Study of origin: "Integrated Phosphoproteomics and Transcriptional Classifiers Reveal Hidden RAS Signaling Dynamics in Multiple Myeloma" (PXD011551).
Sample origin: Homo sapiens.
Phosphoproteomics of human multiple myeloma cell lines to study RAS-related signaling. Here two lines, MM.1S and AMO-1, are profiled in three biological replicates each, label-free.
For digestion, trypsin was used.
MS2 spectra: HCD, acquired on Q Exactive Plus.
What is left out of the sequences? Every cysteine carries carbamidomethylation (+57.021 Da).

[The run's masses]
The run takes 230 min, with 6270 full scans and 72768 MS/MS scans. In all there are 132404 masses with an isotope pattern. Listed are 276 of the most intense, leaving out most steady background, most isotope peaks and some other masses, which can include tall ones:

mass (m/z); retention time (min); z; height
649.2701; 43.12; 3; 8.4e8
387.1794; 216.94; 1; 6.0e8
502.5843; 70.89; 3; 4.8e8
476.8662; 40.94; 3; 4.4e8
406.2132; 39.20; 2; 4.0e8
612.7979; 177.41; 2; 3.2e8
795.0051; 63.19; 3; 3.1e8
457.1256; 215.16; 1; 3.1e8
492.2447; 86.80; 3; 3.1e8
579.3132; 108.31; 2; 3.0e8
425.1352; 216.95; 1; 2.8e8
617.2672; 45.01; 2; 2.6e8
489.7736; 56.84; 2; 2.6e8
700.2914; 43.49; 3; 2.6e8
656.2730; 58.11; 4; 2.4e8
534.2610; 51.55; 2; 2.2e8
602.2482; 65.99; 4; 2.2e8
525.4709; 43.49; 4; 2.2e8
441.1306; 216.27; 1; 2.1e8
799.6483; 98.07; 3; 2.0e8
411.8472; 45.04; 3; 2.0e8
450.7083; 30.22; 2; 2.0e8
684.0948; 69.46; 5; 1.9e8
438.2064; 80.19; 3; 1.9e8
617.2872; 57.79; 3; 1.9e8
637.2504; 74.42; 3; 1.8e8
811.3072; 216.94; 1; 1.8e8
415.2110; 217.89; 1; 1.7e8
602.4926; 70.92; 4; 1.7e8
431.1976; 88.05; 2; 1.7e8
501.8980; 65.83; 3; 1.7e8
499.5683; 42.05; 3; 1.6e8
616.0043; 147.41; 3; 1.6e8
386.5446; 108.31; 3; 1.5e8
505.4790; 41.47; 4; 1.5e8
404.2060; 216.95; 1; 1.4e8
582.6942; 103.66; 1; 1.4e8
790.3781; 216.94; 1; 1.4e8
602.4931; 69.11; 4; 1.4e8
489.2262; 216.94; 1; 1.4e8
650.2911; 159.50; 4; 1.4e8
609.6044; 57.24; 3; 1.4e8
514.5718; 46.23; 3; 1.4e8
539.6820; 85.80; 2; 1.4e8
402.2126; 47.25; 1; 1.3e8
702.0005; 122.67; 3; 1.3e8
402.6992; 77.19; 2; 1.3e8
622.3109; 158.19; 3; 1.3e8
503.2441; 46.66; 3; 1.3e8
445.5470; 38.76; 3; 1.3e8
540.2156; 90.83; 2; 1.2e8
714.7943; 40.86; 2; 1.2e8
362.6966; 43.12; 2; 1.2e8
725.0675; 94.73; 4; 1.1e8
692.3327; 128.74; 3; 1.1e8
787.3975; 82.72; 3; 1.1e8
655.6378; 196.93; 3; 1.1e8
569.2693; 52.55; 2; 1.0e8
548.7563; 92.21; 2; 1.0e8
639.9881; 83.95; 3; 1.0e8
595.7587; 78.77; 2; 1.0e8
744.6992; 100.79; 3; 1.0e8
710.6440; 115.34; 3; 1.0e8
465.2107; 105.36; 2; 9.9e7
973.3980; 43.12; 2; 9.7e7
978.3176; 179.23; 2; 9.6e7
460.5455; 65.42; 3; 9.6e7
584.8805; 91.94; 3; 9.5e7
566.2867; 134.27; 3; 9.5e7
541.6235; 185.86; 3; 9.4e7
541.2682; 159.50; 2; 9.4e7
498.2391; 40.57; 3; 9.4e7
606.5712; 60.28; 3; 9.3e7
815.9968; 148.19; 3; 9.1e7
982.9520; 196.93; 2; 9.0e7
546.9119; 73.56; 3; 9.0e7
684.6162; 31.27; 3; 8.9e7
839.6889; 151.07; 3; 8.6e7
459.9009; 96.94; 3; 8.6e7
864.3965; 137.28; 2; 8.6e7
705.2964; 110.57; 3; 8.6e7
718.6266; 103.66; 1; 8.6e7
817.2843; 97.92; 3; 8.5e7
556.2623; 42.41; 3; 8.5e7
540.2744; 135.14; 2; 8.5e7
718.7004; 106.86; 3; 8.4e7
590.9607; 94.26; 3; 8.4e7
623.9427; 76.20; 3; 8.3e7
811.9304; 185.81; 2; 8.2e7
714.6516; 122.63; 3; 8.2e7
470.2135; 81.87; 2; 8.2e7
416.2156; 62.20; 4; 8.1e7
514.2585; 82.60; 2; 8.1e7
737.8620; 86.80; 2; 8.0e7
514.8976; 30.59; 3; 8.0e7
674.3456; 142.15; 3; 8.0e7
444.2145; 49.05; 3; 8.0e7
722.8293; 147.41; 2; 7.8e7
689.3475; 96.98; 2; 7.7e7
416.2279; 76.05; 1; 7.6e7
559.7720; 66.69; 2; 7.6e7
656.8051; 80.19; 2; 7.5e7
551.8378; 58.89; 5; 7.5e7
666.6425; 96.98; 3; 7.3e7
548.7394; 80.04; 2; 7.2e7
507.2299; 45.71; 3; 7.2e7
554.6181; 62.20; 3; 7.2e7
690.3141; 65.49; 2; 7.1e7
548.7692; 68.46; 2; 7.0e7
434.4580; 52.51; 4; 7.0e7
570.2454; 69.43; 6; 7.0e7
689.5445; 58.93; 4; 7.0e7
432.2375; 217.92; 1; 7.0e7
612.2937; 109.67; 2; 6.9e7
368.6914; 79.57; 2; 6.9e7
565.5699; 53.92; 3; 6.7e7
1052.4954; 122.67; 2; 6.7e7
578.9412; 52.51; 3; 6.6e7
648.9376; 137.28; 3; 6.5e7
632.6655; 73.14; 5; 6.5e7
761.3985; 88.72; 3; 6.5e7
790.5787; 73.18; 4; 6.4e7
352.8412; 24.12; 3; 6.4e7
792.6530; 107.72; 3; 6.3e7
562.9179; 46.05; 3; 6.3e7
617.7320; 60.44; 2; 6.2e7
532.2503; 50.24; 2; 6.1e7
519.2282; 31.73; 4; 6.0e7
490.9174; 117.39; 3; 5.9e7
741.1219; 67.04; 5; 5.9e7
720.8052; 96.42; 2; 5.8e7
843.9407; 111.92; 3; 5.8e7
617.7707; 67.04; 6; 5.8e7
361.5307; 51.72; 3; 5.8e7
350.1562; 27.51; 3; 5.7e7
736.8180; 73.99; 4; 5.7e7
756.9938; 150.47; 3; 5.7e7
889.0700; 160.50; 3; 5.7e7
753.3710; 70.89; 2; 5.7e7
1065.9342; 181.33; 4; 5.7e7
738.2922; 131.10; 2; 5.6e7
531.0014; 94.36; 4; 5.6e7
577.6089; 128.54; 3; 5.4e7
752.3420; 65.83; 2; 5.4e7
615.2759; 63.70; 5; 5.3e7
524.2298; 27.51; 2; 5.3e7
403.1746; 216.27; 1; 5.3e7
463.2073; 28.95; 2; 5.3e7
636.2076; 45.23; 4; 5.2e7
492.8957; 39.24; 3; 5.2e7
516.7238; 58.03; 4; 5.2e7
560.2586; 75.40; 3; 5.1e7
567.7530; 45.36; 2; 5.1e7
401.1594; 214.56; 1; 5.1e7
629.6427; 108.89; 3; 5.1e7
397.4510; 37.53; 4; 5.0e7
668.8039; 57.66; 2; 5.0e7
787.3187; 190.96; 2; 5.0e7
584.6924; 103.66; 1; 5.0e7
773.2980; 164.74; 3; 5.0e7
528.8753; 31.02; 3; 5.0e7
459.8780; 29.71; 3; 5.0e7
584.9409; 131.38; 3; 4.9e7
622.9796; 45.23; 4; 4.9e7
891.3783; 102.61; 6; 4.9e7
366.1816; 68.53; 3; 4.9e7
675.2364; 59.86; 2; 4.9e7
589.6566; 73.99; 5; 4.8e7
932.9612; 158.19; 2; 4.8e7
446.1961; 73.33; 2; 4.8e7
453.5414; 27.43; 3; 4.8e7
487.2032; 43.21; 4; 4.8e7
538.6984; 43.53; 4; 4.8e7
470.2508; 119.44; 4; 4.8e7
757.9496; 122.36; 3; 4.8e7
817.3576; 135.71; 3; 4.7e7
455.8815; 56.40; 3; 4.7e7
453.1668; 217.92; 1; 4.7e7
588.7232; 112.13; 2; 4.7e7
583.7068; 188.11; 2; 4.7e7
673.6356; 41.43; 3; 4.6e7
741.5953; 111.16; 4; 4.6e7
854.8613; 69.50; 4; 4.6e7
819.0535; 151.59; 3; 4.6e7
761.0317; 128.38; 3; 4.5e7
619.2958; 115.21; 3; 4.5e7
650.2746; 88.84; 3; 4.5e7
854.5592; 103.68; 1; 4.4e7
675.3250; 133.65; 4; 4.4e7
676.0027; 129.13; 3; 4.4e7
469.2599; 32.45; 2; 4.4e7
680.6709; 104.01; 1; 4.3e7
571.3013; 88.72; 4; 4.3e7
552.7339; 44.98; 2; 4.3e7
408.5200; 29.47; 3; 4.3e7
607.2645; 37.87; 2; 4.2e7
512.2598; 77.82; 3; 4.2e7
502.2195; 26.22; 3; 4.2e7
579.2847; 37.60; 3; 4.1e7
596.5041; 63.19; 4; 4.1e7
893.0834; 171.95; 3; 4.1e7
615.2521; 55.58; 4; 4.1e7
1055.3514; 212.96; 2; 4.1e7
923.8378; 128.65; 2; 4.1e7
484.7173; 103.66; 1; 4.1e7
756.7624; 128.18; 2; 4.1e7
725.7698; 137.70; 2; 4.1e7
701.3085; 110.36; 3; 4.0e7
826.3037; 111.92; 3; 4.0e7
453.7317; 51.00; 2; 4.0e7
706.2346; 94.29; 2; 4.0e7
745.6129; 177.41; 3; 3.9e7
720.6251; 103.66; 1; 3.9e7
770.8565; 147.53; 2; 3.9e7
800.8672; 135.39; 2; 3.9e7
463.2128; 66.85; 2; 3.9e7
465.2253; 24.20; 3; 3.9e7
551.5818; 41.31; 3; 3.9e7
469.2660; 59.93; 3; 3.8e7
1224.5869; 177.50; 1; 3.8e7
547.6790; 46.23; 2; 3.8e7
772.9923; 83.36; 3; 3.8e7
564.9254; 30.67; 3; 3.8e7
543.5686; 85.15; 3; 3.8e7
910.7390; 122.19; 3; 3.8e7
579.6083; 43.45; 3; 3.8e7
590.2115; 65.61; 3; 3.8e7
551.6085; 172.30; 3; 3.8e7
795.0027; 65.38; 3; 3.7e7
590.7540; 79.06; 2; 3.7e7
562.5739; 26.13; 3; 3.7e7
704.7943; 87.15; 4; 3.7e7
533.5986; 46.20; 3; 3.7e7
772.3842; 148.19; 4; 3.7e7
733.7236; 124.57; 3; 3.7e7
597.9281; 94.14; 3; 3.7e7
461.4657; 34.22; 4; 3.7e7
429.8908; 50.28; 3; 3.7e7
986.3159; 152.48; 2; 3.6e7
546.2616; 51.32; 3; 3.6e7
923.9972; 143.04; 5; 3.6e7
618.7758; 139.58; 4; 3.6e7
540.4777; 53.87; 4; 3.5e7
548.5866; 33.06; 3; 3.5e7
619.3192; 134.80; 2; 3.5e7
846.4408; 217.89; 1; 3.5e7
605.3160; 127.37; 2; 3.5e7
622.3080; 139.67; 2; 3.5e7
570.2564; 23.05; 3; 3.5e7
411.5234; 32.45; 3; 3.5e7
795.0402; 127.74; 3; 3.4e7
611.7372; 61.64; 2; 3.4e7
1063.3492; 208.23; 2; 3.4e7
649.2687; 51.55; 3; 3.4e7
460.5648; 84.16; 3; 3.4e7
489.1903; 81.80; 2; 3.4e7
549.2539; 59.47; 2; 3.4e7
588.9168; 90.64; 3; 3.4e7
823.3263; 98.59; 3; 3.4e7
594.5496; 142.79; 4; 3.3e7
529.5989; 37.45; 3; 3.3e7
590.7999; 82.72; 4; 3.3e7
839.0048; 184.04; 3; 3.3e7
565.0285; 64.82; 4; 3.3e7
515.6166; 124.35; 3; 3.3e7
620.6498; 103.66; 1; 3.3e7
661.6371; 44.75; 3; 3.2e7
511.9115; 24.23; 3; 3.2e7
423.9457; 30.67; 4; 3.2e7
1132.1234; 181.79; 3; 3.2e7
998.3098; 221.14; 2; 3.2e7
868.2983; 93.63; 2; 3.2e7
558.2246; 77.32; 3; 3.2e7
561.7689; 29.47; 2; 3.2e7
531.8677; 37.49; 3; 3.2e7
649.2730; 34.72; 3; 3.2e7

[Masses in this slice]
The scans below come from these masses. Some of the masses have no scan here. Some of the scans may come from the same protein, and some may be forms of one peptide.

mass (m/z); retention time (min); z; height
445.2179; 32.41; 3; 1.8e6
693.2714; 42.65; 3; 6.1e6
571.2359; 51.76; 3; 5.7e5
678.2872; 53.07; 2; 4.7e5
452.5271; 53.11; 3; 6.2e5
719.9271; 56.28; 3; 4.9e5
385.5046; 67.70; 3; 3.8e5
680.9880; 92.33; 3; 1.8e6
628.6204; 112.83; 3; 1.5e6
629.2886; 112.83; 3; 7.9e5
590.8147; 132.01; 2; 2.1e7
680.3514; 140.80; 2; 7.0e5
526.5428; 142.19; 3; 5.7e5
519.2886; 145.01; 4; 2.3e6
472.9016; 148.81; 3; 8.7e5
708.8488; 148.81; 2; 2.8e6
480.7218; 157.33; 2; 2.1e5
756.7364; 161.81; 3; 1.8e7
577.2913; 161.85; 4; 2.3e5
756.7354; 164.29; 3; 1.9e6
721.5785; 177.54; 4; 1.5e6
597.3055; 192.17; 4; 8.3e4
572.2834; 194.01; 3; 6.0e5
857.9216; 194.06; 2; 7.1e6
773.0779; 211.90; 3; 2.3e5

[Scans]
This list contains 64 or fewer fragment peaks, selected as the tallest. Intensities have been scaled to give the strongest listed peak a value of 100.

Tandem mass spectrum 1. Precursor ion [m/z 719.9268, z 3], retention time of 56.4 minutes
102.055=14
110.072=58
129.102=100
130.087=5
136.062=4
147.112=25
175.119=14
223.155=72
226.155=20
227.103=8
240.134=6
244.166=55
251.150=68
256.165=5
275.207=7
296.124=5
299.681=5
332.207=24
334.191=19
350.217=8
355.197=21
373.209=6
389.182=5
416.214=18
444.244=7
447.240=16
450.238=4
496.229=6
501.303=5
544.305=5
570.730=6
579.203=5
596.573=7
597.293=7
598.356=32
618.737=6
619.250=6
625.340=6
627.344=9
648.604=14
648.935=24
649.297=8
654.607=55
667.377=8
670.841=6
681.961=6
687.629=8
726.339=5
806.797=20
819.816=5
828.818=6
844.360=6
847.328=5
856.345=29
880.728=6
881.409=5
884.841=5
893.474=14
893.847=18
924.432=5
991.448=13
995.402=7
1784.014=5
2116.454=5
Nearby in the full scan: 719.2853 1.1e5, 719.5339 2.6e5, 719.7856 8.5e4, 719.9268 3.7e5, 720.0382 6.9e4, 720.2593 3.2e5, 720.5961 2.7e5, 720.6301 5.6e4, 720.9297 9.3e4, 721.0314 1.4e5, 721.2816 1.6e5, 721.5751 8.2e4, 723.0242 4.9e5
Proposed sequence: HIVSNDSS(+79.97)DS(+79.97)DDESHEPK - 0.40 or HIVSNDS(+79.97)SDS(+79.97)DDESHEPK - 0.25 or HIVSNDS(+79.97)S(+79.97)DSDDESHEPK - 0.10 or HIVS(+79.97)NDSSDS(+79.97)DDESHEPK - 0.05 or none of these - 0.20
Same sequence; the site is what is uncertain.
Peak annotations, taking the likeliest candidate: E immonium = 102.055, H immonium = 110.072, y1-H2O = 129.102, y1-NH3 = 130.087, y1 = 147.112, a2 = 223.155, y2-H2O = 226.155, y2 = 244.166, b2 = 251.150, b3-H2O = 332.207, b3 = 350.217, y3-H2O = 355.197, y3 = 373.209, y10-H3PO4^2+ = 570.730, y5 = 597.293, b6-NH3 = 649.297, y6 = 726.339

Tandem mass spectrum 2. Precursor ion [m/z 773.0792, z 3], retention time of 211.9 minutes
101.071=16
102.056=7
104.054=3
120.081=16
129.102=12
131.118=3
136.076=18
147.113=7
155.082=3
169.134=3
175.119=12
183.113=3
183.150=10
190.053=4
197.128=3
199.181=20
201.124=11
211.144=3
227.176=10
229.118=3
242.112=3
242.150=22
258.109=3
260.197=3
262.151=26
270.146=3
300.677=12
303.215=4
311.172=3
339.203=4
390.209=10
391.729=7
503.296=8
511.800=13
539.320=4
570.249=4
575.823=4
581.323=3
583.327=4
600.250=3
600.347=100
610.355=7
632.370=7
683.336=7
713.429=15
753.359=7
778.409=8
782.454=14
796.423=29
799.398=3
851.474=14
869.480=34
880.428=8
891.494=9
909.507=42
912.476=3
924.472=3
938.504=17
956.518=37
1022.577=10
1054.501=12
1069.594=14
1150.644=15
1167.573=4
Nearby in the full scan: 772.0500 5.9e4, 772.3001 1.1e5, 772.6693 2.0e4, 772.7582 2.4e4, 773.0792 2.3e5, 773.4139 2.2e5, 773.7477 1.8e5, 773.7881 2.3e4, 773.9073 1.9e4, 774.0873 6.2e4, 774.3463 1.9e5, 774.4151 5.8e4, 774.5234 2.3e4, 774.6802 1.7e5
Proposed sequence: LLGPSAAADILQLSSS(+79.97)LPLQSR - 0.99
Peak annotations: Q immonium = 101.071, internal-GP = 155.082, y1 = 175.119, internal-LS-H2O = 183.113, internal-LP-CO = 183.150, a2 = 199.181, internal-LS = 201.124, internal-LP = 211.144, b2 = 227.176, internal-DI = 229.118, internal-GPS = 242.112, internal-LQ = 242.150, internal-AAD = 258.109, y2 = 262.151, y5^2+ = 300.677, internal-PLQ = 339.203, y3 = 390.209, y7-H3PO4^2+ = 391.729, y4 = 503.296, b6 = 539.320, y5-NH3 = 583.327, y5 = 600.347, b7 = 610.355, y6 = 713.429, b9-H2O = 778.409, y7-H3PO4 = 782.454, b9 = 796.423, y8-H3PO4 = 869.480, y7 = 880.428, b10-H2O = 891.494, b10 = 909.507, y9-H3PO4 = 956.518, b11 = 1022.577, y9 = 1054.501, y10-H3PO4 = 1069.594, b12 = 1150.644, y10 = 1167.573

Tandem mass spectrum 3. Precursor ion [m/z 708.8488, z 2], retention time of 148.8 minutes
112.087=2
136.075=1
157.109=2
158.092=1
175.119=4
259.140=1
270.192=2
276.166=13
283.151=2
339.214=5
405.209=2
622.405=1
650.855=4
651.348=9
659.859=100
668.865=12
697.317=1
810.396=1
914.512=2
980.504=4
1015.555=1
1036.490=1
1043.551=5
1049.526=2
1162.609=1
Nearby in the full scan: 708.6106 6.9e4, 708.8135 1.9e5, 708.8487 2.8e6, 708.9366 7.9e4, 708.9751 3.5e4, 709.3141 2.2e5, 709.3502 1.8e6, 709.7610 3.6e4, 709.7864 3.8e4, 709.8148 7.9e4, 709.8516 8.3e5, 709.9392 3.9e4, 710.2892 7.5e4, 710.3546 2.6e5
Proposed sequence: RIS(+79.97)GLIYEETR - 0.99
Peak annotations: R-NH3 immonium = 112.087, Y immonium = 136.075, y1-H2O = 157.109, y1-NH3 = 158.092, y1 = 175.119, y2-NH3 = 259.140, b2 = 270.192, y2 = 276.166, b3-H3PO4 = 339.214, y3 = 405.209, b6-H3PO4 = 622.405, parent-H3PO4^2+ = 659.859, y5 = 697.317, y6 = 810.396, b8-H3PO4 = 914.512, y8 = 980.504, b9-H3PO4 = 1043.551, y9-H3PO4 = 1049.526, y10-H3PO4 = 1162.609

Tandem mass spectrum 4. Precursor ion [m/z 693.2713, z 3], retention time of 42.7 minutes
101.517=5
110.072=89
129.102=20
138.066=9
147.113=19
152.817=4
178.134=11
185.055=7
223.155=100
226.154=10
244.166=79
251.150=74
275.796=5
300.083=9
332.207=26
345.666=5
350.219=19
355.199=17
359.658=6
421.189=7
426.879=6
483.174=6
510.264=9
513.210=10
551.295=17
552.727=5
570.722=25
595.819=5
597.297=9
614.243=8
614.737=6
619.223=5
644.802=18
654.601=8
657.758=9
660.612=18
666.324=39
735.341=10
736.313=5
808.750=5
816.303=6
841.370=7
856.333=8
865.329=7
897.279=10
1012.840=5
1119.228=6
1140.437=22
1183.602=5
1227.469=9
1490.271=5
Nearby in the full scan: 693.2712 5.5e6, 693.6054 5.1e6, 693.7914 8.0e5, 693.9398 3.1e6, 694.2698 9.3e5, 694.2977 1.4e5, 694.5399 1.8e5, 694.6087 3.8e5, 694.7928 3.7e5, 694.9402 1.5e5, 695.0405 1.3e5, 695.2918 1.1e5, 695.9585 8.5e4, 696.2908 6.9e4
Proposed sequence: HIVSNDSSDS(+79.97)DDESHEPK - 0.95
Peak annotations: H immonium = 110.072, y1-H2O = 129.102, y1 = 147.113, a2 = 223.155, y2-H2O = 226.154, y2 = 244.166, b2 = 251.150, b3-H2O = 332.207, b3 = 350.219, y3-H2O = 355.199, y7^2+ = 421.189, y4 = 510.264, y9-H3PO4^2+ = 513.210, b5 = 551.295, y10-H3PO4^2+ = 570.722, y5 = 597.297, y11-H3PO4^2+ = 614.243, b11^2+ = 619.223, y12-H3PO4^2+ = 657.758, parent-H3PO4^3+ = 660.612, b6 = 666.324, b7-H2O = 735.341, y7 = 841.370, y10-H3PO4 = 1140.437, y11-H3PO4 = 1227.469

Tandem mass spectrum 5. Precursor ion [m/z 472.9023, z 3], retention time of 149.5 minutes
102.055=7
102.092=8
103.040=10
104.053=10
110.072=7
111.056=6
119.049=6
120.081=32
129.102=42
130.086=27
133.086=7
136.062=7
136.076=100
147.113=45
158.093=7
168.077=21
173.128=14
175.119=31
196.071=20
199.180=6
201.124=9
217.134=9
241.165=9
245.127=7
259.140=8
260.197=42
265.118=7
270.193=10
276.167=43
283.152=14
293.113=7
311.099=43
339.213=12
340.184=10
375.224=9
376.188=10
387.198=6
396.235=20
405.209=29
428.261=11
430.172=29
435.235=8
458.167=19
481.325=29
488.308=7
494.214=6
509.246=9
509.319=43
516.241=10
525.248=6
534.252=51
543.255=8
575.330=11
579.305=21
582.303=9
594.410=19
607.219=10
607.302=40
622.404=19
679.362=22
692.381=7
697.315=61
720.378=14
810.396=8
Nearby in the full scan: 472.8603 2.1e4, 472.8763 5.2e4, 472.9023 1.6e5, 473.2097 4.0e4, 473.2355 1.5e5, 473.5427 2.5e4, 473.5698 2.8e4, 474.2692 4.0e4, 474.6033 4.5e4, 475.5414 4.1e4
Same neutral mass as scan 3, in a different charge state. Recurring here: scan 3's b2, y1, y2, y3, y5 and y6.
Proposed sequence: RIS(+79.97)GLIYEETR - 0.99
Peak annotations: E immonium = 102.055, Y immonium = 136.076, y1-NH3 = 158.093, y1 = 175.119, y2-NH3 = 259.140, internal-YE-CO = 265.118, b2 = 270.193, y2 = 276.167, internal-YE = 293.113, b3-H3PO4 = 339.213, y3-H2O = 387.198, b4-H3PO4 = 396.235, y3 = 405.209, b4 = 494.214, b5-H3PO4 = 509.319, y4-H2O = 516.241, y4 = 534.252, a5 = 579.305, b5 = 607.302, b6-H3PO4 = 622.404, a6 = 692.381, y5 = 697.315, b6 = 720.378, y6 = 810.396

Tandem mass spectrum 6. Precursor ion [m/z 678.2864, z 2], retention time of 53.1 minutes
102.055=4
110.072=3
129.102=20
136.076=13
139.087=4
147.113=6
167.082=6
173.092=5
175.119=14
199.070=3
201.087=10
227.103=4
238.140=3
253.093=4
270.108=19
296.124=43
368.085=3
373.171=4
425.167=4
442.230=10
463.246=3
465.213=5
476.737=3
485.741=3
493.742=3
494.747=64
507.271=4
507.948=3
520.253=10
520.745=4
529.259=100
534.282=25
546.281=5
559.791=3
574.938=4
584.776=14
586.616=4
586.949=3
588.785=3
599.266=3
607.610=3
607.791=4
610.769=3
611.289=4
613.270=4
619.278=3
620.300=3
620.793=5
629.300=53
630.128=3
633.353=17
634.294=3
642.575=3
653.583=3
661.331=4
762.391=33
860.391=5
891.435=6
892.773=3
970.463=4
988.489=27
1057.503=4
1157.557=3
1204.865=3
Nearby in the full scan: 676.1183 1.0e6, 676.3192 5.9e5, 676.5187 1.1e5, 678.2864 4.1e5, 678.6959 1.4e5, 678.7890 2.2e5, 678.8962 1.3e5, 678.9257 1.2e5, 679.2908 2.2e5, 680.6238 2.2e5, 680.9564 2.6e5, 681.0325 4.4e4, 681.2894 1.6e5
Proposed sequence: AES(+79.97)PEEVACRK - 0.99
Peak annotations: E immonium = 102.055, y1-H2O = 129.102, y1 = 147.113, a2 = 173.092, b2 = 201.087, internal-PE = 227.103, b3-H3PO4 = 270.108, b3 = 368.085, y3 = 463.246, y8-H2O^2+ = 485.741, y8^2+ = 494.747, y9-H3PO4^2+ = 529.259, y4 = 534.282, parent-H3PO4^2+ = 629.300, y5 = 633.353, y6 = 762.391, y7 = 891.435, y8 = 988.489, y9-H3PO4 = 1057.503

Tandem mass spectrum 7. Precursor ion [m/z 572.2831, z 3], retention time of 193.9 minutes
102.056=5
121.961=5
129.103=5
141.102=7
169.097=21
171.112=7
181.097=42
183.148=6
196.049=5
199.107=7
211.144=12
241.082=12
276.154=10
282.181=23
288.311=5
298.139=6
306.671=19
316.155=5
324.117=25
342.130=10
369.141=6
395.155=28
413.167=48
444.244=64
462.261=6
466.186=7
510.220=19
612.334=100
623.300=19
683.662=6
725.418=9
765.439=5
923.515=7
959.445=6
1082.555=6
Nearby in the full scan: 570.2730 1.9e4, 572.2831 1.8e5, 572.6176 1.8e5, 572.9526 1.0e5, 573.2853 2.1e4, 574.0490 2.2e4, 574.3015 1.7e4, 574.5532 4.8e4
Proposed sequence: (+42.01)-S(+79.97)ETAPLAPTIPAPAEK - 0.80 or (+42.01)-SET(+79.97)APLAPTIPAPAEK - 0.20
Same sequence; the site is what is uncertain.
Peak annotations, taking the likeliest candidate: E immonium = 102.056, y1-H2O = 129.103, internal-AP-CO = 141.102, internal-AP = 169.097, internal-PT-CO = 171.112, internal-PT-H2O = 181.097, internal-PL-CO = 183.148, internal-PT = 199.107, internal-PL = 211.144, b2-H3PO4 = 241.082, y2 = 276.154, internal-APL = 282.181, internal-PAE = 298.139, y6^2+ = 306.671, b3-H3PO4 = 342.130, b4-H3PO4 = 413.167, y4 = 444.244, y9^2+ = 462.261, b5-H3PO4 = 510.220, y6 = 612.334, b6-H3PO4 = 623.300, y7 = 725.418, y9 = 923.515

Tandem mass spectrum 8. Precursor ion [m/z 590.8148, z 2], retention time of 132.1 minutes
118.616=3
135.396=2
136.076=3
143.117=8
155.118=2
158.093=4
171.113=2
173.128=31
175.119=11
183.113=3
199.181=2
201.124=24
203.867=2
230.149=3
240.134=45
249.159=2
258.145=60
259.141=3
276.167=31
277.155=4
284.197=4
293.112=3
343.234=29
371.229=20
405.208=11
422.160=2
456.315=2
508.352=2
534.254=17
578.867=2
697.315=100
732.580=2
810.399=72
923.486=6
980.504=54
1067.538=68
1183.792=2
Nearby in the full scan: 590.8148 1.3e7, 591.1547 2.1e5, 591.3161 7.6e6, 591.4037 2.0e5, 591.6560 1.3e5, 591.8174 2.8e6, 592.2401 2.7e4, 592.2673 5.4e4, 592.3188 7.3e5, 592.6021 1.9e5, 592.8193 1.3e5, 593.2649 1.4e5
Against scan 3, the neutral mass is about 236.07 Da lighter. Shared peaks include that scan's y1, y2, y3, y5, y6 and y8.
Proposed sequence: ISGLIYEETR - 0.99
Peak annotations: Y immonium = 136.076, internal-GL-CO = 143.117, y1-NH3 = 158.093, internal-GL = 171.113, a2 = 173.128, y1 = 175.119, b2-H2O = 183.113, b2 = 201.124, a3 = 230.149, b3-H2O = 240.134, internal-IY-CO = 249.159, b3 = 258.145, y2-NH3 = 259.141, y2 = 276.167, internal-IY = 277.155, internal-GLI = 284.197, internal-YE = 293.112, a4 = 343.234, b4 = 371.229, y3 = 405.208, y4 = 534.254, y5 = 697.315, y6 = 810.399, y7 = 923.486, y8 = 980.504, y9 = 1067.538

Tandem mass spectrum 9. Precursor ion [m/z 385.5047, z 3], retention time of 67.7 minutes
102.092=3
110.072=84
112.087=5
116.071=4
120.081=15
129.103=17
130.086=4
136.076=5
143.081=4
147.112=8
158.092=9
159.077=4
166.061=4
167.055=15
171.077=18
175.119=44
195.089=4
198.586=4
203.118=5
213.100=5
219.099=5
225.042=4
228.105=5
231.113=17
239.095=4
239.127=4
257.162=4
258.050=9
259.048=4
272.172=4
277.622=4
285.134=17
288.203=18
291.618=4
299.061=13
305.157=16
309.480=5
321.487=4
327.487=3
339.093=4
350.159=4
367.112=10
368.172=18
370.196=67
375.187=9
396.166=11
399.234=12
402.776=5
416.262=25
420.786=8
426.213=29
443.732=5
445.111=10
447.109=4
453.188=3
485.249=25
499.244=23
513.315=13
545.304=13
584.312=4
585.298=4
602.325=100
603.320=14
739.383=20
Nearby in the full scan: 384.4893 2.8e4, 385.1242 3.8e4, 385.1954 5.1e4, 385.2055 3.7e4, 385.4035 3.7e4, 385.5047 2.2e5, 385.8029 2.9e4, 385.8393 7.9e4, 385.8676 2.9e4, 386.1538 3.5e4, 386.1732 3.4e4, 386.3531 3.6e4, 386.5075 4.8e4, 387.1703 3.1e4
Proposed sequence: ST(+79.97)FHGEQLR - 0.70 or S(+79.97)TFHGEQLR - 0.30
Same sequence; the site is what is uncertain.
Peak annotations, taking the likeliest candidate: H immonium = 110.072, R-NH3 immonium = 112.087, F immonium = 120.081, y1-NH3 = 158.092, b2-H3PO4 = 171.077, y1 = 175.119, internal-HG = 195.089, b4-H3PO4^2+ = 228.105, internal-FH = 285.134, y2 = 288.203, y6^2+ = 370.196, y3-NH3 = 399.234, y3 = 416.262, y7^2+ = 443.732, y8-H3PO4^2+ = 485.249, y4 = 545.304, y5-H2O = 584.312, y5-NH3 = 585.298, y5 = 602.325, y6 = 739.383

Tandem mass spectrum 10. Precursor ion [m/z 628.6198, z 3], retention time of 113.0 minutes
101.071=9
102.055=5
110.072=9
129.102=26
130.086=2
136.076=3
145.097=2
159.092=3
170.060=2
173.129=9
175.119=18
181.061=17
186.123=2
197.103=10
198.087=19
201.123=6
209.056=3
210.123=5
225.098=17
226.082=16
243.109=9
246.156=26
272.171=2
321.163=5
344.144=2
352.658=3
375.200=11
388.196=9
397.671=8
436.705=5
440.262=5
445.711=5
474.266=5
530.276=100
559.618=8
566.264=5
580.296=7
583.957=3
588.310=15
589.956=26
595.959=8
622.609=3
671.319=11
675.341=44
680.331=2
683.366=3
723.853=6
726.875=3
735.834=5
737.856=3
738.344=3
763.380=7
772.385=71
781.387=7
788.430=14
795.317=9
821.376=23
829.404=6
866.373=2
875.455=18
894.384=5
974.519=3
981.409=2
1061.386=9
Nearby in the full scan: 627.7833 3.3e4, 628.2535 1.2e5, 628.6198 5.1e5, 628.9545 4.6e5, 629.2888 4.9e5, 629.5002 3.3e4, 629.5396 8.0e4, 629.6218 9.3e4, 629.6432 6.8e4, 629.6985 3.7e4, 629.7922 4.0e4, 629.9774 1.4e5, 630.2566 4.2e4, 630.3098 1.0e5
Proposed sequence: QNPSRCS(+79.97)VSLSNVEAR - 0.90 or QNPS(+79.97)RCSVSLSNVEAR - 0.05
Same sequence; the site is what is uncertain.
Peak annotations, taking the likeliest candidate: a1 = 101.071, E immonium = 102.055, internal-SL-CO = 173.129, y1 = 175.119, internal-SL = 201.123, b2-H2O = 225.098, b2-NH3 = 226.082, b2 = 243.109, y2 = 246.156, y3 = 375.200, y4 = 474.266, b5-NH3 = 566.264, y5 = 588.310, parent-H3PO4^3+ = 595.959, parent-H2O^3+ = 622.609, y6 = 675.341, y13-H3PO4^2+ = 723.853, y14-H3PO4^2+ = 772.385, y7 = 788.430, y14^2+ = 821.376, y15-H3PO4^2+ = 829.404, y8 = 875.455, y9 = 974.519

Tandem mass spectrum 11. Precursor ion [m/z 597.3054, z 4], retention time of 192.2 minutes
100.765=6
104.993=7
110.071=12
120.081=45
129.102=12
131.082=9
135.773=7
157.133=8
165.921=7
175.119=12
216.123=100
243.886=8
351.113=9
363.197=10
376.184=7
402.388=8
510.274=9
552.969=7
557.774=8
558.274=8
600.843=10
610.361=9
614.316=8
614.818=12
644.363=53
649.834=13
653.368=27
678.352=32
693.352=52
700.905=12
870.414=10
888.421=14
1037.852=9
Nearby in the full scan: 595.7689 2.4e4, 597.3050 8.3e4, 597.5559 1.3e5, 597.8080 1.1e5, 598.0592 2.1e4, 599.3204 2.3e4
Proposed sequence: LFGHSSTSALSAILRS(+79.97)PAFTSR - 0.90
Peak annotations: H immonium = 110.071, F immonium = 120.081, y1 = 175.119, y3 = 363.197, y9^2+ = 557.774, y9^2+ isotope = 558.274, y11-H3PO4^2+ = 600.843, y10^2+ = 614.316, y10^2+ isotope = 614.818, y12-H3PO4^2+ = 644.363, y11^2+ = 649.834, y6 = 678.352, y12^2+ = 693.352, y13-H3PO4^2+ = 700.905, b9-H2O = 870.414, b9 = 888.421

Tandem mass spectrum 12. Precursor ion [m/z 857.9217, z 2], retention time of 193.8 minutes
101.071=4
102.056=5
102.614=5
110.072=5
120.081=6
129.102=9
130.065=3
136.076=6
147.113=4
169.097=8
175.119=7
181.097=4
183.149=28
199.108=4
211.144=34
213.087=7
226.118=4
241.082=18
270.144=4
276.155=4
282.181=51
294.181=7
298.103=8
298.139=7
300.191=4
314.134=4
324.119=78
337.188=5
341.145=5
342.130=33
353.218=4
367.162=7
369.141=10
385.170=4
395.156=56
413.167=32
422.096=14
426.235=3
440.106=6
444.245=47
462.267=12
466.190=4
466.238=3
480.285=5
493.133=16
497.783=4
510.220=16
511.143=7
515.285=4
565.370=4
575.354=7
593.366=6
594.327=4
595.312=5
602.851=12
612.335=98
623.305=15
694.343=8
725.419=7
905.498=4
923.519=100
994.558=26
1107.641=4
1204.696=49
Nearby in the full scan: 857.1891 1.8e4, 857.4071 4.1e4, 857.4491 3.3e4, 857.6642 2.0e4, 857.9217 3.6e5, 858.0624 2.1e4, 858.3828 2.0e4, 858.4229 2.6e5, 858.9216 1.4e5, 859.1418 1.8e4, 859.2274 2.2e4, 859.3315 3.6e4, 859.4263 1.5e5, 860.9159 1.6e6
Proposed sequence: (+42.01)-S(+79.97)ETAPLAPTIPAPAEK - 0.95
Peak annotations: E immonium = 102.056, y1-H2O = 129.102, y1 = 147.113, internal-AP = 169.097, internal-PT-H2O = 181.097, internal-PL-CO = 183.149, internal-PT = 199.108, internal-PL = 211.144, b2-H3PO4 = 241.082, internal-TAP = 270.144, y2 = 276.155, internal-APL = 282.181, internal-PAE = 298.139, internal-PAPA = 337.188, b3-H3PO4 = 342.130, internal-APLA = 353.218, b4-H3PO4 = 413.167, b3-H2O = 422.096, y4-H2O = 426.235, b3 = 440.106, y4 = 444.245, y9^2+ = 462.267, internal-PLAPT = 480.285, b4-H2O = 493.133, y10^2+ = 497.783, b5-H3PO4 = 510.220, b4 = 511.143, y5 = 515.285, internal-PLAPTI = 593.366, y6-H2O = 594.327, y6-NH3 = 595.312, y12^2+ = 602.851, y6 = 612.335, b6-H3PO4 = 623.305, b7-H3PO4 = 694.343, y7 = 725.419, y9 = 923.519, y10 = 994.558, y11 = 1107.641, y12 = 1204.696

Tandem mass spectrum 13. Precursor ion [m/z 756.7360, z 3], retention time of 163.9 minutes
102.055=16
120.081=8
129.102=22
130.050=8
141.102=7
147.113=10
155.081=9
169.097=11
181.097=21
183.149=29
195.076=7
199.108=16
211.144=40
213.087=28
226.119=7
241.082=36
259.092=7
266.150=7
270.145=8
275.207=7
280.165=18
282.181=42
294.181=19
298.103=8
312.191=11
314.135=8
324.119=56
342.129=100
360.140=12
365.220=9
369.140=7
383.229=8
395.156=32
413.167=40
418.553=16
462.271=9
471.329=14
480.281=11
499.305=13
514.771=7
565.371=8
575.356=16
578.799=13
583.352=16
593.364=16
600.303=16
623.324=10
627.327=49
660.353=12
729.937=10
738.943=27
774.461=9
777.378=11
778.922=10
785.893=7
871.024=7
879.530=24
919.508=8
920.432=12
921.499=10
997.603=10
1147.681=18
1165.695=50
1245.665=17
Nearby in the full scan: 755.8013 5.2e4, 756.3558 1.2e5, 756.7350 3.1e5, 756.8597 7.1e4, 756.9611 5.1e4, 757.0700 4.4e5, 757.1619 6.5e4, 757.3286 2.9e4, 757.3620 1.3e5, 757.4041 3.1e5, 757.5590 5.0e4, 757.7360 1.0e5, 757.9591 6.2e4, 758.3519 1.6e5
Compared with scan 12, the neutral mass is about 553.36 Da heavier. Shared peaks include that scan's y1. Moved by the same mass: that scan's y4 to 997.603 (y9 here), y6 to 1165.695 (y11 here).
Proposed sequence: (+42.01)-SETAPLAPT(+79.97)IPAPAEKTPVKK - 0.60 or (+42.01)-SET(+79.97)APLAPTIPAPAEKTPVKK - 0.35
Same sequence; the site is what is uncertain.
Peak annotations, taking the likeliest candidate: a1 = 102.055, y1-H2O = 129.102, b1 = 130.050, y1 = 147.113, b2-H2O = 241.082, b2 = 259.092, internal-PAP = 266.150, internal-TAP = 270.145, y2 = 275.207, internal-APL = 282.181, b3-H2O = 342.129, b3 = 360.140, internal-TAPL = 383.229, b4-H2O = 413.167, y4 = 471.329, y9^2+ = 499.305, y11^2+ = 583.352, y14-H3PO4^2+ = 729.937, y14^2+ = 778.922, y17^2+ = 919.508, y9 = 997.603, y11-H2O = 1147.681, y11 = 1165.695

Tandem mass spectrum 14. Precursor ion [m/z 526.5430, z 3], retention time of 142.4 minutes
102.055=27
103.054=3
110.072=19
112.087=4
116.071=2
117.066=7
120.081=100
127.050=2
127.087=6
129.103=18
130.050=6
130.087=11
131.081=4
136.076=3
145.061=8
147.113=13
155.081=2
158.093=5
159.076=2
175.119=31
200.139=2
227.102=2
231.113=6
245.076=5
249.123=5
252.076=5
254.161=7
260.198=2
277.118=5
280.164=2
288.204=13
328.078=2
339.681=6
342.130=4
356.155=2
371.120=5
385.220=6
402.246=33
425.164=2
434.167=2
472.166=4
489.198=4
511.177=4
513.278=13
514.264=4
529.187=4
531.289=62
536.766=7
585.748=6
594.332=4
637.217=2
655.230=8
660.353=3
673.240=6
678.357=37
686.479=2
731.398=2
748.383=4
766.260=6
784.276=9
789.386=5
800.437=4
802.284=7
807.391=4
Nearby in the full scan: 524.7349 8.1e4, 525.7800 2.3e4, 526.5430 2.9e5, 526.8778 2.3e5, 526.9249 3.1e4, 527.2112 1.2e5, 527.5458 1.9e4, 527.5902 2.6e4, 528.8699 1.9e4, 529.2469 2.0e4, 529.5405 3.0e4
Proposed sequence: GSGTAS(+79.97)DDEFENLR - 0.55 or GSGT(+79.97)ASDDEFENLR - 0.35 or GS(+79.97)GTASDDEFENLR - 0.10
Same sequence; the site is what is uncertain.
Peak annotations, taking the likeliest candidate: E immonium = 102.055, R-NH3 immonium = 112.087, a2 = 117.066, F immonium = 120.081, b2-H2O = 127.050, internal-GT-CO = 131.081, b2 = 145.061, y1-NH3 = 158.093, internal-GT = 159.076, y1 = 175.119, internal-DE = 245.076, internal-EF-CO = 249.123, internal-EF = 277.118, y2 = 288.204, y5^2+ = 339.681, b5-H2O = 356.155, y3-NH3 = 385.220, y3 = 402.246, y4-H2O = 513.278, y4-NH3 = 514.264, y4 = 531.289, b8-H3PO4 = 673.240, y5 = 678.357, y6-H2O = 789.386, b9-H3PO4 = 802.284

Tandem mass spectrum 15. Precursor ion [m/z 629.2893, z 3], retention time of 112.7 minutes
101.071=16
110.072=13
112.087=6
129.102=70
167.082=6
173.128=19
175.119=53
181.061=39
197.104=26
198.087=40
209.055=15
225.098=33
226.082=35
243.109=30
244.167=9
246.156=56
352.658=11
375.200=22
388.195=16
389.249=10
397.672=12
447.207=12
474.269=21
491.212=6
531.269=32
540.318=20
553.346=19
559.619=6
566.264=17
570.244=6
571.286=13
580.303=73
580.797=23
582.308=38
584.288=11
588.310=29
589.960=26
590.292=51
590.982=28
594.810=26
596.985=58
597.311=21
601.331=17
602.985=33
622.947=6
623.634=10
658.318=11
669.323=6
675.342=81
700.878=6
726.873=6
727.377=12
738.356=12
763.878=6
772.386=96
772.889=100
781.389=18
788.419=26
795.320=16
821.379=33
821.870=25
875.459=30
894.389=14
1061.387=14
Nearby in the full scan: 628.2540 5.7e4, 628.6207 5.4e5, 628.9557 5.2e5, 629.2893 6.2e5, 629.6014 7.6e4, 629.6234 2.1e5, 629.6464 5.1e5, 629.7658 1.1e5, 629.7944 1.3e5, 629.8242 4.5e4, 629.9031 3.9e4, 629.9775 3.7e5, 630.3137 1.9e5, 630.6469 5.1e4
Proposed sequence: QNPSRCS(+79.97)VSLSNVEAR picked at isotope +2 - 0.85 or QNPS(+79.97)RCSVSLSNVEAR picked at isotope +2 - 0.10
Same sequence; the site is what is uncertain.
Peak annotations, taking the likeliest candidate: a1 = 101.071, R-NH3 immonium = 112.087, y1 = 175.119, b2-H2O = 225.098, b2-NH3 = 226.082, b2 = 243.109, y2 = 246.156, y3 = 375.200, y4 = 474.269, b5-NH3 = 566.264, y5-NH3 = 571.286, y5 = 588.310, parent-NH3^3+ = 622.947, y6-NH3 = 658.318, y6 = 675.342, y14-H3PO4^2+ = 772.386, y14-H3PO4^2+ isotope = 772.889, y7 = 788.419, y14^2+ = 821.379, y8 = 875.459

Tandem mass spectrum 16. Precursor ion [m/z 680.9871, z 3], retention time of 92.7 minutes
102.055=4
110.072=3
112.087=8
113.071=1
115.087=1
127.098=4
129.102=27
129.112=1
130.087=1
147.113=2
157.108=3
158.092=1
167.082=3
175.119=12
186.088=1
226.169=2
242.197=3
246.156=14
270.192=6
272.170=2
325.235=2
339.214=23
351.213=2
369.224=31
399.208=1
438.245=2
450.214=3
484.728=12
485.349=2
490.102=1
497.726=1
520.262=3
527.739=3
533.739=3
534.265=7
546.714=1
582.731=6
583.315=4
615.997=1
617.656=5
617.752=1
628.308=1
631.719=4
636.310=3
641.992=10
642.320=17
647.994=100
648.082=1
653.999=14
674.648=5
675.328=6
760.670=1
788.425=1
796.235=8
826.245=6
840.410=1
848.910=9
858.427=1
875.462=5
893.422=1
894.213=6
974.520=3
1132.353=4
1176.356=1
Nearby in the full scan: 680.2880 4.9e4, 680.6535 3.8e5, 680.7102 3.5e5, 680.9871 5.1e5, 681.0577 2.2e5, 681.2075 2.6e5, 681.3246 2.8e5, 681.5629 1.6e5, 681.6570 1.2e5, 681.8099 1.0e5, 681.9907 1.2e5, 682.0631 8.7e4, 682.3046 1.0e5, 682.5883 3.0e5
Proposed sequence: RQNPSRCS(+79.97)VSLSNVEAR picked at isotope +1 - 0.75 or RQNPS(+79.97)RCSVSLSNVEAR picked at isotope +1 - 0.20
Same sequence; the site is what is uncertain.
Peak annotations, taking the likeliest candidate: E immonium = 102.055, R-NH3 immonium = 112.087, a1 = 129.112, y1-H2O = 157.108, y1-NH3 = 158.092, y1 = 175.119, y2 = 246.156, b3 = 399.208, b7^2+ = 450.214, b8-H3PO4^2+ = 484.728, b9-H3PO4^2+ = 534.265, b10-H2O^2+ = 617.752, parent-H3PO4^3+ = 647.994, parent-H2O^3+ = 674.648, y7 = 788.425, b15-H3PO4^2+ = 848.910, y8-NH3 = 858.427, y8 = 875.462, y16-H3PO4^2+ = 893.422, y9 = 974.520

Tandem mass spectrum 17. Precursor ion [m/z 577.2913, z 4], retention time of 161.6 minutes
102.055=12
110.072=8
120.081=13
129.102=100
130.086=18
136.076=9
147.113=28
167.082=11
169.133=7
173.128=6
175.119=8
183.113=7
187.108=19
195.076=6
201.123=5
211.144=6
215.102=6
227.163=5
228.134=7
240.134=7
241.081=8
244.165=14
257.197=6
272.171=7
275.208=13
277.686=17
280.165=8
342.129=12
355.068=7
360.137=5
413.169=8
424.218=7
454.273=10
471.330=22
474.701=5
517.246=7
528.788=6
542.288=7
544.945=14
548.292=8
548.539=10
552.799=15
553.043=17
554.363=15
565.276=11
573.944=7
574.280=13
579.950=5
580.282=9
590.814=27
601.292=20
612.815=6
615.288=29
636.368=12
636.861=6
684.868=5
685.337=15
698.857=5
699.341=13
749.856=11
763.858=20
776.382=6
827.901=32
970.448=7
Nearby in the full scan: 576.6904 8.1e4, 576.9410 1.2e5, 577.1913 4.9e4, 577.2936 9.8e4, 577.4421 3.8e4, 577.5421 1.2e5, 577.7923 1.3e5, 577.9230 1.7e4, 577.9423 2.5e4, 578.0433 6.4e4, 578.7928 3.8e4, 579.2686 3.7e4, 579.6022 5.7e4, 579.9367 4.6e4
Proposed sequence: SETAPLAPT(+79.97)IPAPAEKT(+79.97)PVKK - 0.45 or S(+79.97)ETAPLAPTIPAPAEKT(+79.97)PVKK - 0.10 or SET(+79.97)APLAPTIPAPAEKT(+79.97)PVKK - 0.05 or none of these - 0.40
Same sequence; the site is what is uncertain.
Peak annotations, taking the likeliest candidate: E immonium = 102.055, y1-H2O = 129.102, y1-NH3 = 130.086, y1 = 147.113, internal-APA = 240.134, y2-H2O = 257.197, y2 = 275.208, y5-H3PO4^2+ = 277.686, y4 = 471.330, parent-H3PO4^4+ = 552.799, y5-H3PO4 = 554.363, b16^2+ = 827.901

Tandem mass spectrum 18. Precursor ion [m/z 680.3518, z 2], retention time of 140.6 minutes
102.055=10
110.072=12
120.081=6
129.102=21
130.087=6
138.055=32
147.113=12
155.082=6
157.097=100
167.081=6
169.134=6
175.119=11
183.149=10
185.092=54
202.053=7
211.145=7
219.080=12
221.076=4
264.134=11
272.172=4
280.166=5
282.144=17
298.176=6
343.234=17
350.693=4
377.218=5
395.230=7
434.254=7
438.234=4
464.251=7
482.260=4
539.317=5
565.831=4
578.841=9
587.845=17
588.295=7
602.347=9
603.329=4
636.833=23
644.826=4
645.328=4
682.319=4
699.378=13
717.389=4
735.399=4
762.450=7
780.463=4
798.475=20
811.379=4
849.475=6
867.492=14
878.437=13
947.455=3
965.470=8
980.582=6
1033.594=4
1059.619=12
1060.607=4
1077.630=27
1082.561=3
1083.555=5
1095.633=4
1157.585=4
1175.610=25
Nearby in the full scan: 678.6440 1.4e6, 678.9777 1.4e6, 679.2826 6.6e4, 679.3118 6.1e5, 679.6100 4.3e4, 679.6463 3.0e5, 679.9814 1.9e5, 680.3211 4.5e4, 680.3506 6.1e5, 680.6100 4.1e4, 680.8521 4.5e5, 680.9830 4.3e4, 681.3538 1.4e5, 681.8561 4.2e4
Proposed sequence: SPPLSPVGTT(+79.97)PVK - 0.50 or SPPLS(+79.97)PVGTTPVK - 0.25 or SPPLSPVGT(+79.97)TPVK - 0.20
Same sequence; the site is what is uncertain.
Peak annotations, taking the likeliest candidate: y1-H2O = 129.102, y1-NH3 = 130.087, y1 = 147.113, a2 = 157.097, b2-H2O = 167.081, internal-PL-CO = 183.149, b2 = 185.092, internal-PL = 211.145, b3-H2O = 264.134, internal-PLS-H2O = 280.166, b3 = 282.144, internal-PLS = 298.176, y3 = 343.234, b4-H2O = 377.218, b4 = 395.230, y9-H3PO4^2+ = 434.254, b5-H2O = 464.251, b5 = 482.260, y11-H3PO4^2+ = 539.317, y12-H3PO4^2+ = 587.845, y12^2+ = 636.833, y6 = 682.319, b8-H2O = 717.389, b8 = 735.399, y8-H3PO4 = 780.463, y9-H3PO4 = 867.492, y8 = 878.437, y9-H2O = 947.455, y9 = 965.470, y10-H3PO4 = 980.582, y11-H3PO4 = 1077.630, y11 = 1175.610

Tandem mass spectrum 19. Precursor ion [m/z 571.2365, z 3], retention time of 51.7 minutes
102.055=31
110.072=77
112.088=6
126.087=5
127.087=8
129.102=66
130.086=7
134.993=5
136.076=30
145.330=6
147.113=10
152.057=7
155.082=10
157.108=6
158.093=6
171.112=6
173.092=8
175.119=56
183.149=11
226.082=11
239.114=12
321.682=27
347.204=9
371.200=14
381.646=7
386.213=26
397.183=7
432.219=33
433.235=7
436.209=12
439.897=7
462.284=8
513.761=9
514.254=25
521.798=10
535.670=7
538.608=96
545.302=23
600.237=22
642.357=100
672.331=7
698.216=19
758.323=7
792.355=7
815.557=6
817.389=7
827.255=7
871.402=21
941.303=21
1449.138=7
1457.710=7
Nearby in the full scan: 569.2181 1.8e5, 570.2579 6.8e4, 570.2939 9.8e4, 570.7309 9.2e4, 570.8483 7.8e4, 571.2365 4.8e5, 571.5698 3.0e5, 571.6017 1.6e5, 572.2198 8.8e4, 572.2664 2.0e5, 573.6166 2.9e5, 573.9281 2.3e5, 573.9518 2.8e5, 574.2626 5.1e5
Proposed sequence: SRDS(+79.97)GDENEPIQER - 0.60 or S(+79.97)RDSGDENEPIQER - 0.40
Same sequence; the site is what is uncertain.
Peak annotations, taking the likeliest candidate: E immonium = 102.055, R-NH3 immonium = 112.088, y1-H2O = 157.108, y1-NH3 = 158.093, y1 = 175.119, y5^2+ = 321.682, y3 = 432.219, b9^2+ = 535.670, y4 = 545.302, b6-H3PO4 = 600.237, y5 = 642.357, b6 = 698.216, b7 = 827.255, b8 = 941.303

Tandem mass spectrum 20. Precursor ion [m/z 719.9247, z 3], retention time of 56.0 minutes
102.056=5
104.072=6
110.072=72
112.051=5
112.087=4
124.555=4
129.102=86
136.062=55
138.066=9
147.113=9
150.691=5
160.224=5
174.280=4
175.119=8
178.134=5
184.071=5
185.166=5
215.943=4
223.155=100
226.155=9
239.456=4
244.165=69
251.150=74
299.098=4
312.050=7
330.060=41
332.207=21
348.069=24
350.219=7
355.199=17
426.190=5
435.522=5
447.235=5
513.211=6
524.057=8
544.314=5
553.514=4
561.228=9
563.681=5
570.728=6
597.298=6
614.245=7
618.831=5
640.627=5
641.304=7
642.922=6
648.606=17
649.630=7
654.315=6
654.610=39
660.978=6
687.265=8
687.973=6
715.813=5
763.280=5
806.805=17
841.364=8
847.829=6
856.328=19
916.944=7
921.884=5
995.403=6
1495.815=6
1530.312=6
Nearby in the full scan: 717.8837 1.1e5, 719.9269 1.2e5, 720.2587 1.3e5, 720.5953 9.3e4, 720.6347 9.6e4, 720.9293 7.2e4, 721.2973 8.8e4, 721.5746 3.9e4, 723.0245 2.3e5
Proposed sequence: HIVS(+79.97)NDSSDS(+79.97)DDESHEPK - 0.45 or HIVSNDS(+79.97)SDS(+79.97)DDESHEPK - 0.30 or HIVSNDSS(+79.97)DS(+79.97)DDESHEPK - 0.10 or none of these - 0.15
Same sequence; the site is what is uncertain.
Peak annotations, taking the likeliest candidate: E immonium = 102.056, H immonium = 110.072, y1-H2O = 129.102, y1 = 147.113, a2 = 223.155, y2-H2O = 226.155, y2 = 244.165, b2 = 251.150, b3-H2O = 332.207, b3 = 350.219, y3-H2O = 355.199, y9-H3PO4^2+ = 513.211, y10-H3PO4^2+ = 570.728, y5 = 597.298, parent-H3PO4^3+ = 687.265, y7 = 841.364

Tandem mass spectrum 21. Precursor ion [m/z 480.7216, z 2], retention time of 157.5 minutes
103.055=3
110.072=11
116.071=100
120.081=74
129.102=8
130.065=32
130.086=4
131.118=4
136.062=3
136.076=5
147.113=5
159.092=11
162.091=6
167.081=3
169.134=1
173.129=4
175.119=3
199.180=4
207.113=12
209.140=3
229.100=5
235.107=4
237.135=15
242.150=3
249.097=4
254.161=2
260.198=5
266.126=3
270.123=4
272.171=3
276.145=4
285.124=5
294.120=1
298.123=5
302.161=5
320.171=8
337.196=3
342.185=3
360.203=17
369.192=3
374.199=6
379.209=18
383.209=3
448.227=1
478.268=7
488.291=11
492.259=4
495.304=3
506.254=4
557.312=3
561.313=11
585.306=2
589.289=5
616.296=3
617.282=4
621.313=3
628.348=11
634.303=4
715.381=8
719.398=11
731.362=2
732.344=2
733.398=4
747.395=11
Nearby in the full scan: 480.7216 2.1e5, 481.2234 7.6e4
Proposed sequence: IQHVT(+79.97)WP - 0.99
Peak annotations: H immonium = 110.072, y1 = 116.071, W immonium = 159.092, b2 = 242.150, b6-H3PO4^2+ = 374.199, b3 = 379.209, b4 = 478.268, b5-H3PO4 = 561.313, y5-H3PO4 = 621.313, b6-H3PO4 = 747.395

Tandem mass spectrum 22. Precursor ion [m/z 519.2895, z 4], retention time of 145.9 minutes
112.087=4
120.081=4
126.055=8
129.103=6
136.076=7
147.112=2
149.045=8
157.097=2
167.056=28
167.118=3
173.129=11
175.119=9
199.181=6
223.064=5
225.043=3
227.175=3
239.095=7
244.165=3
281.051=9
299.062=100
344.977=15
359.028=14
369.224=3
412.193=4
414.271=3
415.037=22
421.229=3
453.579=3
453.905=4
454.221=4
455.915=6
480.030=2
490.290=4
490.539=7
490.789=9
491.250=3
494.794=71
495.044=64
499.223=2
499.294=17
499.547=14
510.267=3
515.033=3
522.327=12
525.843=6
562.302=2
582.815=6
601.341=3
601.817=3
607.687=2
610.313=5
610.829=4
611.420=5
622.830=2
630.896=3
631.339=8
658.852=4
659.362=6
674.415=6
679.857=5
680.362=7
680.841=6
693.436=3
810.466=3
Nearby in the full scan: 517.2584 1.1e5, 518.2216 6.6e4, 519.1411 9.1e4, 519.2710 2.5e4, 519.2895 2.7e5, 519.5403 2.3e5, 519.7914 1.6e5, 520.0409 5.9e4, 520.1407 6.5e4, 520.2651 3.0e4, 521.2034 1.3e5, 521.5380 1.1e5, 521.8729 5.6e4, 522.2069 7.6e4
Proposed sequence: RAS(+79.97)DSLSARPSVRPLLLR - 0.20 or AASLRTLTS(+79.97)IVHLERTPK picked at isotope +1 - 0.05 or none of these - 0.75
Peak annotations, taking the likeliest candidate: R-NH3 immonium = 112.087, y1 = 175.119, b4-H3PO4 = 412.193, parent-H3PO4^4+ = 494.794, parent-H3PO4^4+ isotope = 495.044, b5-H3PO4 = 499.223, parent-NH3^4+ = 515.033, y14^3+ = 522.327, y9^2+ = 525.843, y5 = 611.420, y11-NH3^2+ = 630.896, y12-NH3^2+ = 674.415

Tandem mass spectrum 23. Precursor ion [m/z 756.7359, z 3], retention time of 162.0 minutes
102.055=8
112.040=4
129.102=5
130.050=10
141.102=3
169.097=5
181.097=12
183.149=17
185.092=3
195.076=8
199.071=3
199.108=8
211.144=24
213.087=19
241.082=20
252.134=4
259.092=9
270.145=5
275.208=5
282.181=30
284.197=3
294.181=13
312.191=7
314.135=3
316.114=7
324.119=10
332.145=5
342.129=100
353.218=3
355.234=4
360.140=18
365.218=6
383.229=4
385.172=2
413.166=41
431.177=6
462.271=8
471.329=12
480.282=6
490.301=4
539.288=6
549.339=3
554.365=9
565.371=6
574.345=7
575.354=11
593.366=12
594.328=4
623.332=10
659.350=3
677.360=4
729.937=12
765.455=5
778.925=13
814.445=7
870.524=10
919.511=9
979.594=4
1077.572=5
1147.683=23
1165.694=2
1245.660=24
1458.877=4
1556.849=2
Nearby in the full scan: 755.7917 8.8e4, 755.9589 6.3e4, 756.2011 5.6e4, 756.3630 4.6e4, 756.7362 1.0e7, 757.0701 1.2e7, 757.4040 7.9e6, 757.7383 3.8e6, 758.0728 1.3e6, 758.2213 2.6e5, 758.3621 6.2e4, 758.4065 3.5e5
Proposed sequence: (+42.01)-SETAPLAPTIPAPAEKT(+79.97)PVKK - 0.99
Peak annotations: a1 = 102.055, y1-H2O = 129.102, b1 = 130.050, internal-AP-CO = 141.102, internal-AP = 169.097, internal-PT-H2O = 181.097, internal-PL-CO = 183.149, internal-PT = 199.108, internal-PL = 211.144, b2-H2O = 241.082, internal-TAP-H2O = 252.134, b2 = 259.092, internal-TAP = 270.145, y2 = 275.208, internal-APL = 282.181, internal-PTI-H2O = 294.181, internal-PTI = 312.191, a3 = 332.145, b3-H2O = 342.129, internal-APLA = 353.218, b3 = 360.140, internal-TAPL = 383.229, b4-H2O = 413.166, b4 = 431.177, y4 = 471.329, internal-PLAPT = 480.282, y9-H3PO4^2+ = 490.301, y9^2+ = 539.288, y5-H3PO4 = 554.365, y11-H3PO4^2+ = 574.345, internal-PLAPTI = 593.366, internal-PAPAEK = 594.328, y11^2+ = 623.332, y14-H3PO4^2+ = 729.937, y15-H3PO4^2+ = 765.455, y14^2+ = 778.925, y15^2+ = 814.445, y17-H3PO4^2+ = 870.524, y17^2+ = 919.511, y9-H3PO4 = 979.594, y9 = 1077.572, y11-H3PO4 = 1147.683, y11 = 1245.660, y14-H3PO4 = 1458.877, y14 = 1556.849

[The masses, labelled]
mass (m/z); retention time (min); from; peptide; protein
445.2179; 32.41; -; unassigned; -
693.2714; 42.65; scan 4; HIVSNDSSDS(+79.97)DDESHEPK; PLA2G4A
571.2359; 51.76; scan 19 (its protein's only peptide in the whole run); SRDS(+79.97)GDENEPIQER (site uncertain); PALLD (rests on one peptide)
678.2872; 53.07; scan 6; AES(+79.97)PEEVACRK; HUWE1
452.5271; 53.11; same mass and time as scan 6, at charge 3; AES(+79.97)PEEVACRK; HUWE1
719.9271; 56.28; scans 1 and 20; HIVS(+79.97)NDSSDS(+79.97)DDESHEPK (site uncertain); PLA2G4A
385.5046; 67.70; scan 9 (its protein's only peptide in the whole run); ST(+79.97)FHGEQLR (site uncertain); MARK1 (rests on one peptide)
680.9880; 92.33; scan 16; RQNPSRCS(+79.97)VSLSNVEAR picked at isotope +1 (site uncertain); PLA2G4A
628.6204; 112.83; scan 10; QNPSRCS(+79.97)VSLSNVEAR (site uncertain); PLA2G4A
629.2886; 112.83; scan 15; QNPSRCS(+79.97)VSLSNVEAR picked at isotope +2 (site uncertain); PLA2G4A
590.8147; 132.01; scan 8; ISGLIYEETR; H4C1
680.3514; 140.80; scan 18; SPPLSPVGTT(+79.97)PVK (site uncertain); C2orf49
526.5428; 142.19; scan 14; GSGTAS(+79.97)DDEFENLR (site uncertain); HUWE1
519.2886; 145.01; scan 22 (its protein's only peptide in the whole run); RAS(+79.97)DSLSARPSVRPLLLR (only a guess); ATP11C, if the peptide is right (rests on one peptide)
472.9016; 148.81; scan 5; RIS(+79.97)GLIYEETR; H4C1
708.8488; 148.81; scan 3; RIS(+79.97)GLIYEETR; H4C1
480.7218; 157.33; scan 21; IQHVT(+79.97)WP; C2orf49
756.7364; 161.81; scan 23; (+42.01)-SETAPLAPTIPAPAEKT(+79.97)PVKK; H1-3
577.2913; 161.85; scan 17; SETAPLAPT(+79.97)IPAPAEKT(+79.97)PVKK (only a guess); H1-3, if the peptide is right
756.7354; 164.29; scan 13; (+42.01)-SETAPLAPT(+79.97)IPAPAEKTPVKK (site uncertain); H1-3
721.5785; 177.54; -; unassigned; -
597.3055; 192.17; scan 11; LFGHSSTSALSAILRS(+79.97)PAFTSR; HUWE1
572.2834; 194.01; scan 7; (+42.01)-S(+79.97)ETAPLAPTIPAPAEK (site uncertain); H1-3
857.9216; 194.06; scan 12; (+42.01)-S(+79.97)ETAPLAPTIPAPAEK; H1-3
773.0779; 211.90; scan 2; LLGPSAAADILQLSSS(+79.97)LPLQSR; HUWE1

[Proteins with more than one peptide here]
- Scans 2, 6, 11 and 14: 4 peptides of E3 ubiquitin-protein ligase HUWE1 (HUWE1, Q7Z6Z7). These scans cover residues 1393-1403, 1902-1915, 2580-2601 and 3112-3133 of its 4374 residues.
- Scans 3, 5 and 8: 2 peptides of Histone H4 (H4C1, P62805). These scans cover residues 46-56 of its 103 residues.
- Scans 4, 10, 15, 16 and 20: 3 peptides of Cytosolic phospholipase A2 (PLA2G4A, P47712). These scans cover residues 428-445 and 720-736 of its 749 residues. Scan 1 may belong here too.
- Scans 7, 12, 13 and 23: 2 peptides of Histone H1.3 (H1-3, P16402). These scans cover residues 2-22 of its 221 residues. Scan 17 may belong here too.
- Scans 18 and 21: 2 peptides of Ashwin (C2orf49, Q9BVC5). These scans cover residues 189-201 and 226-232 of its 232 residues.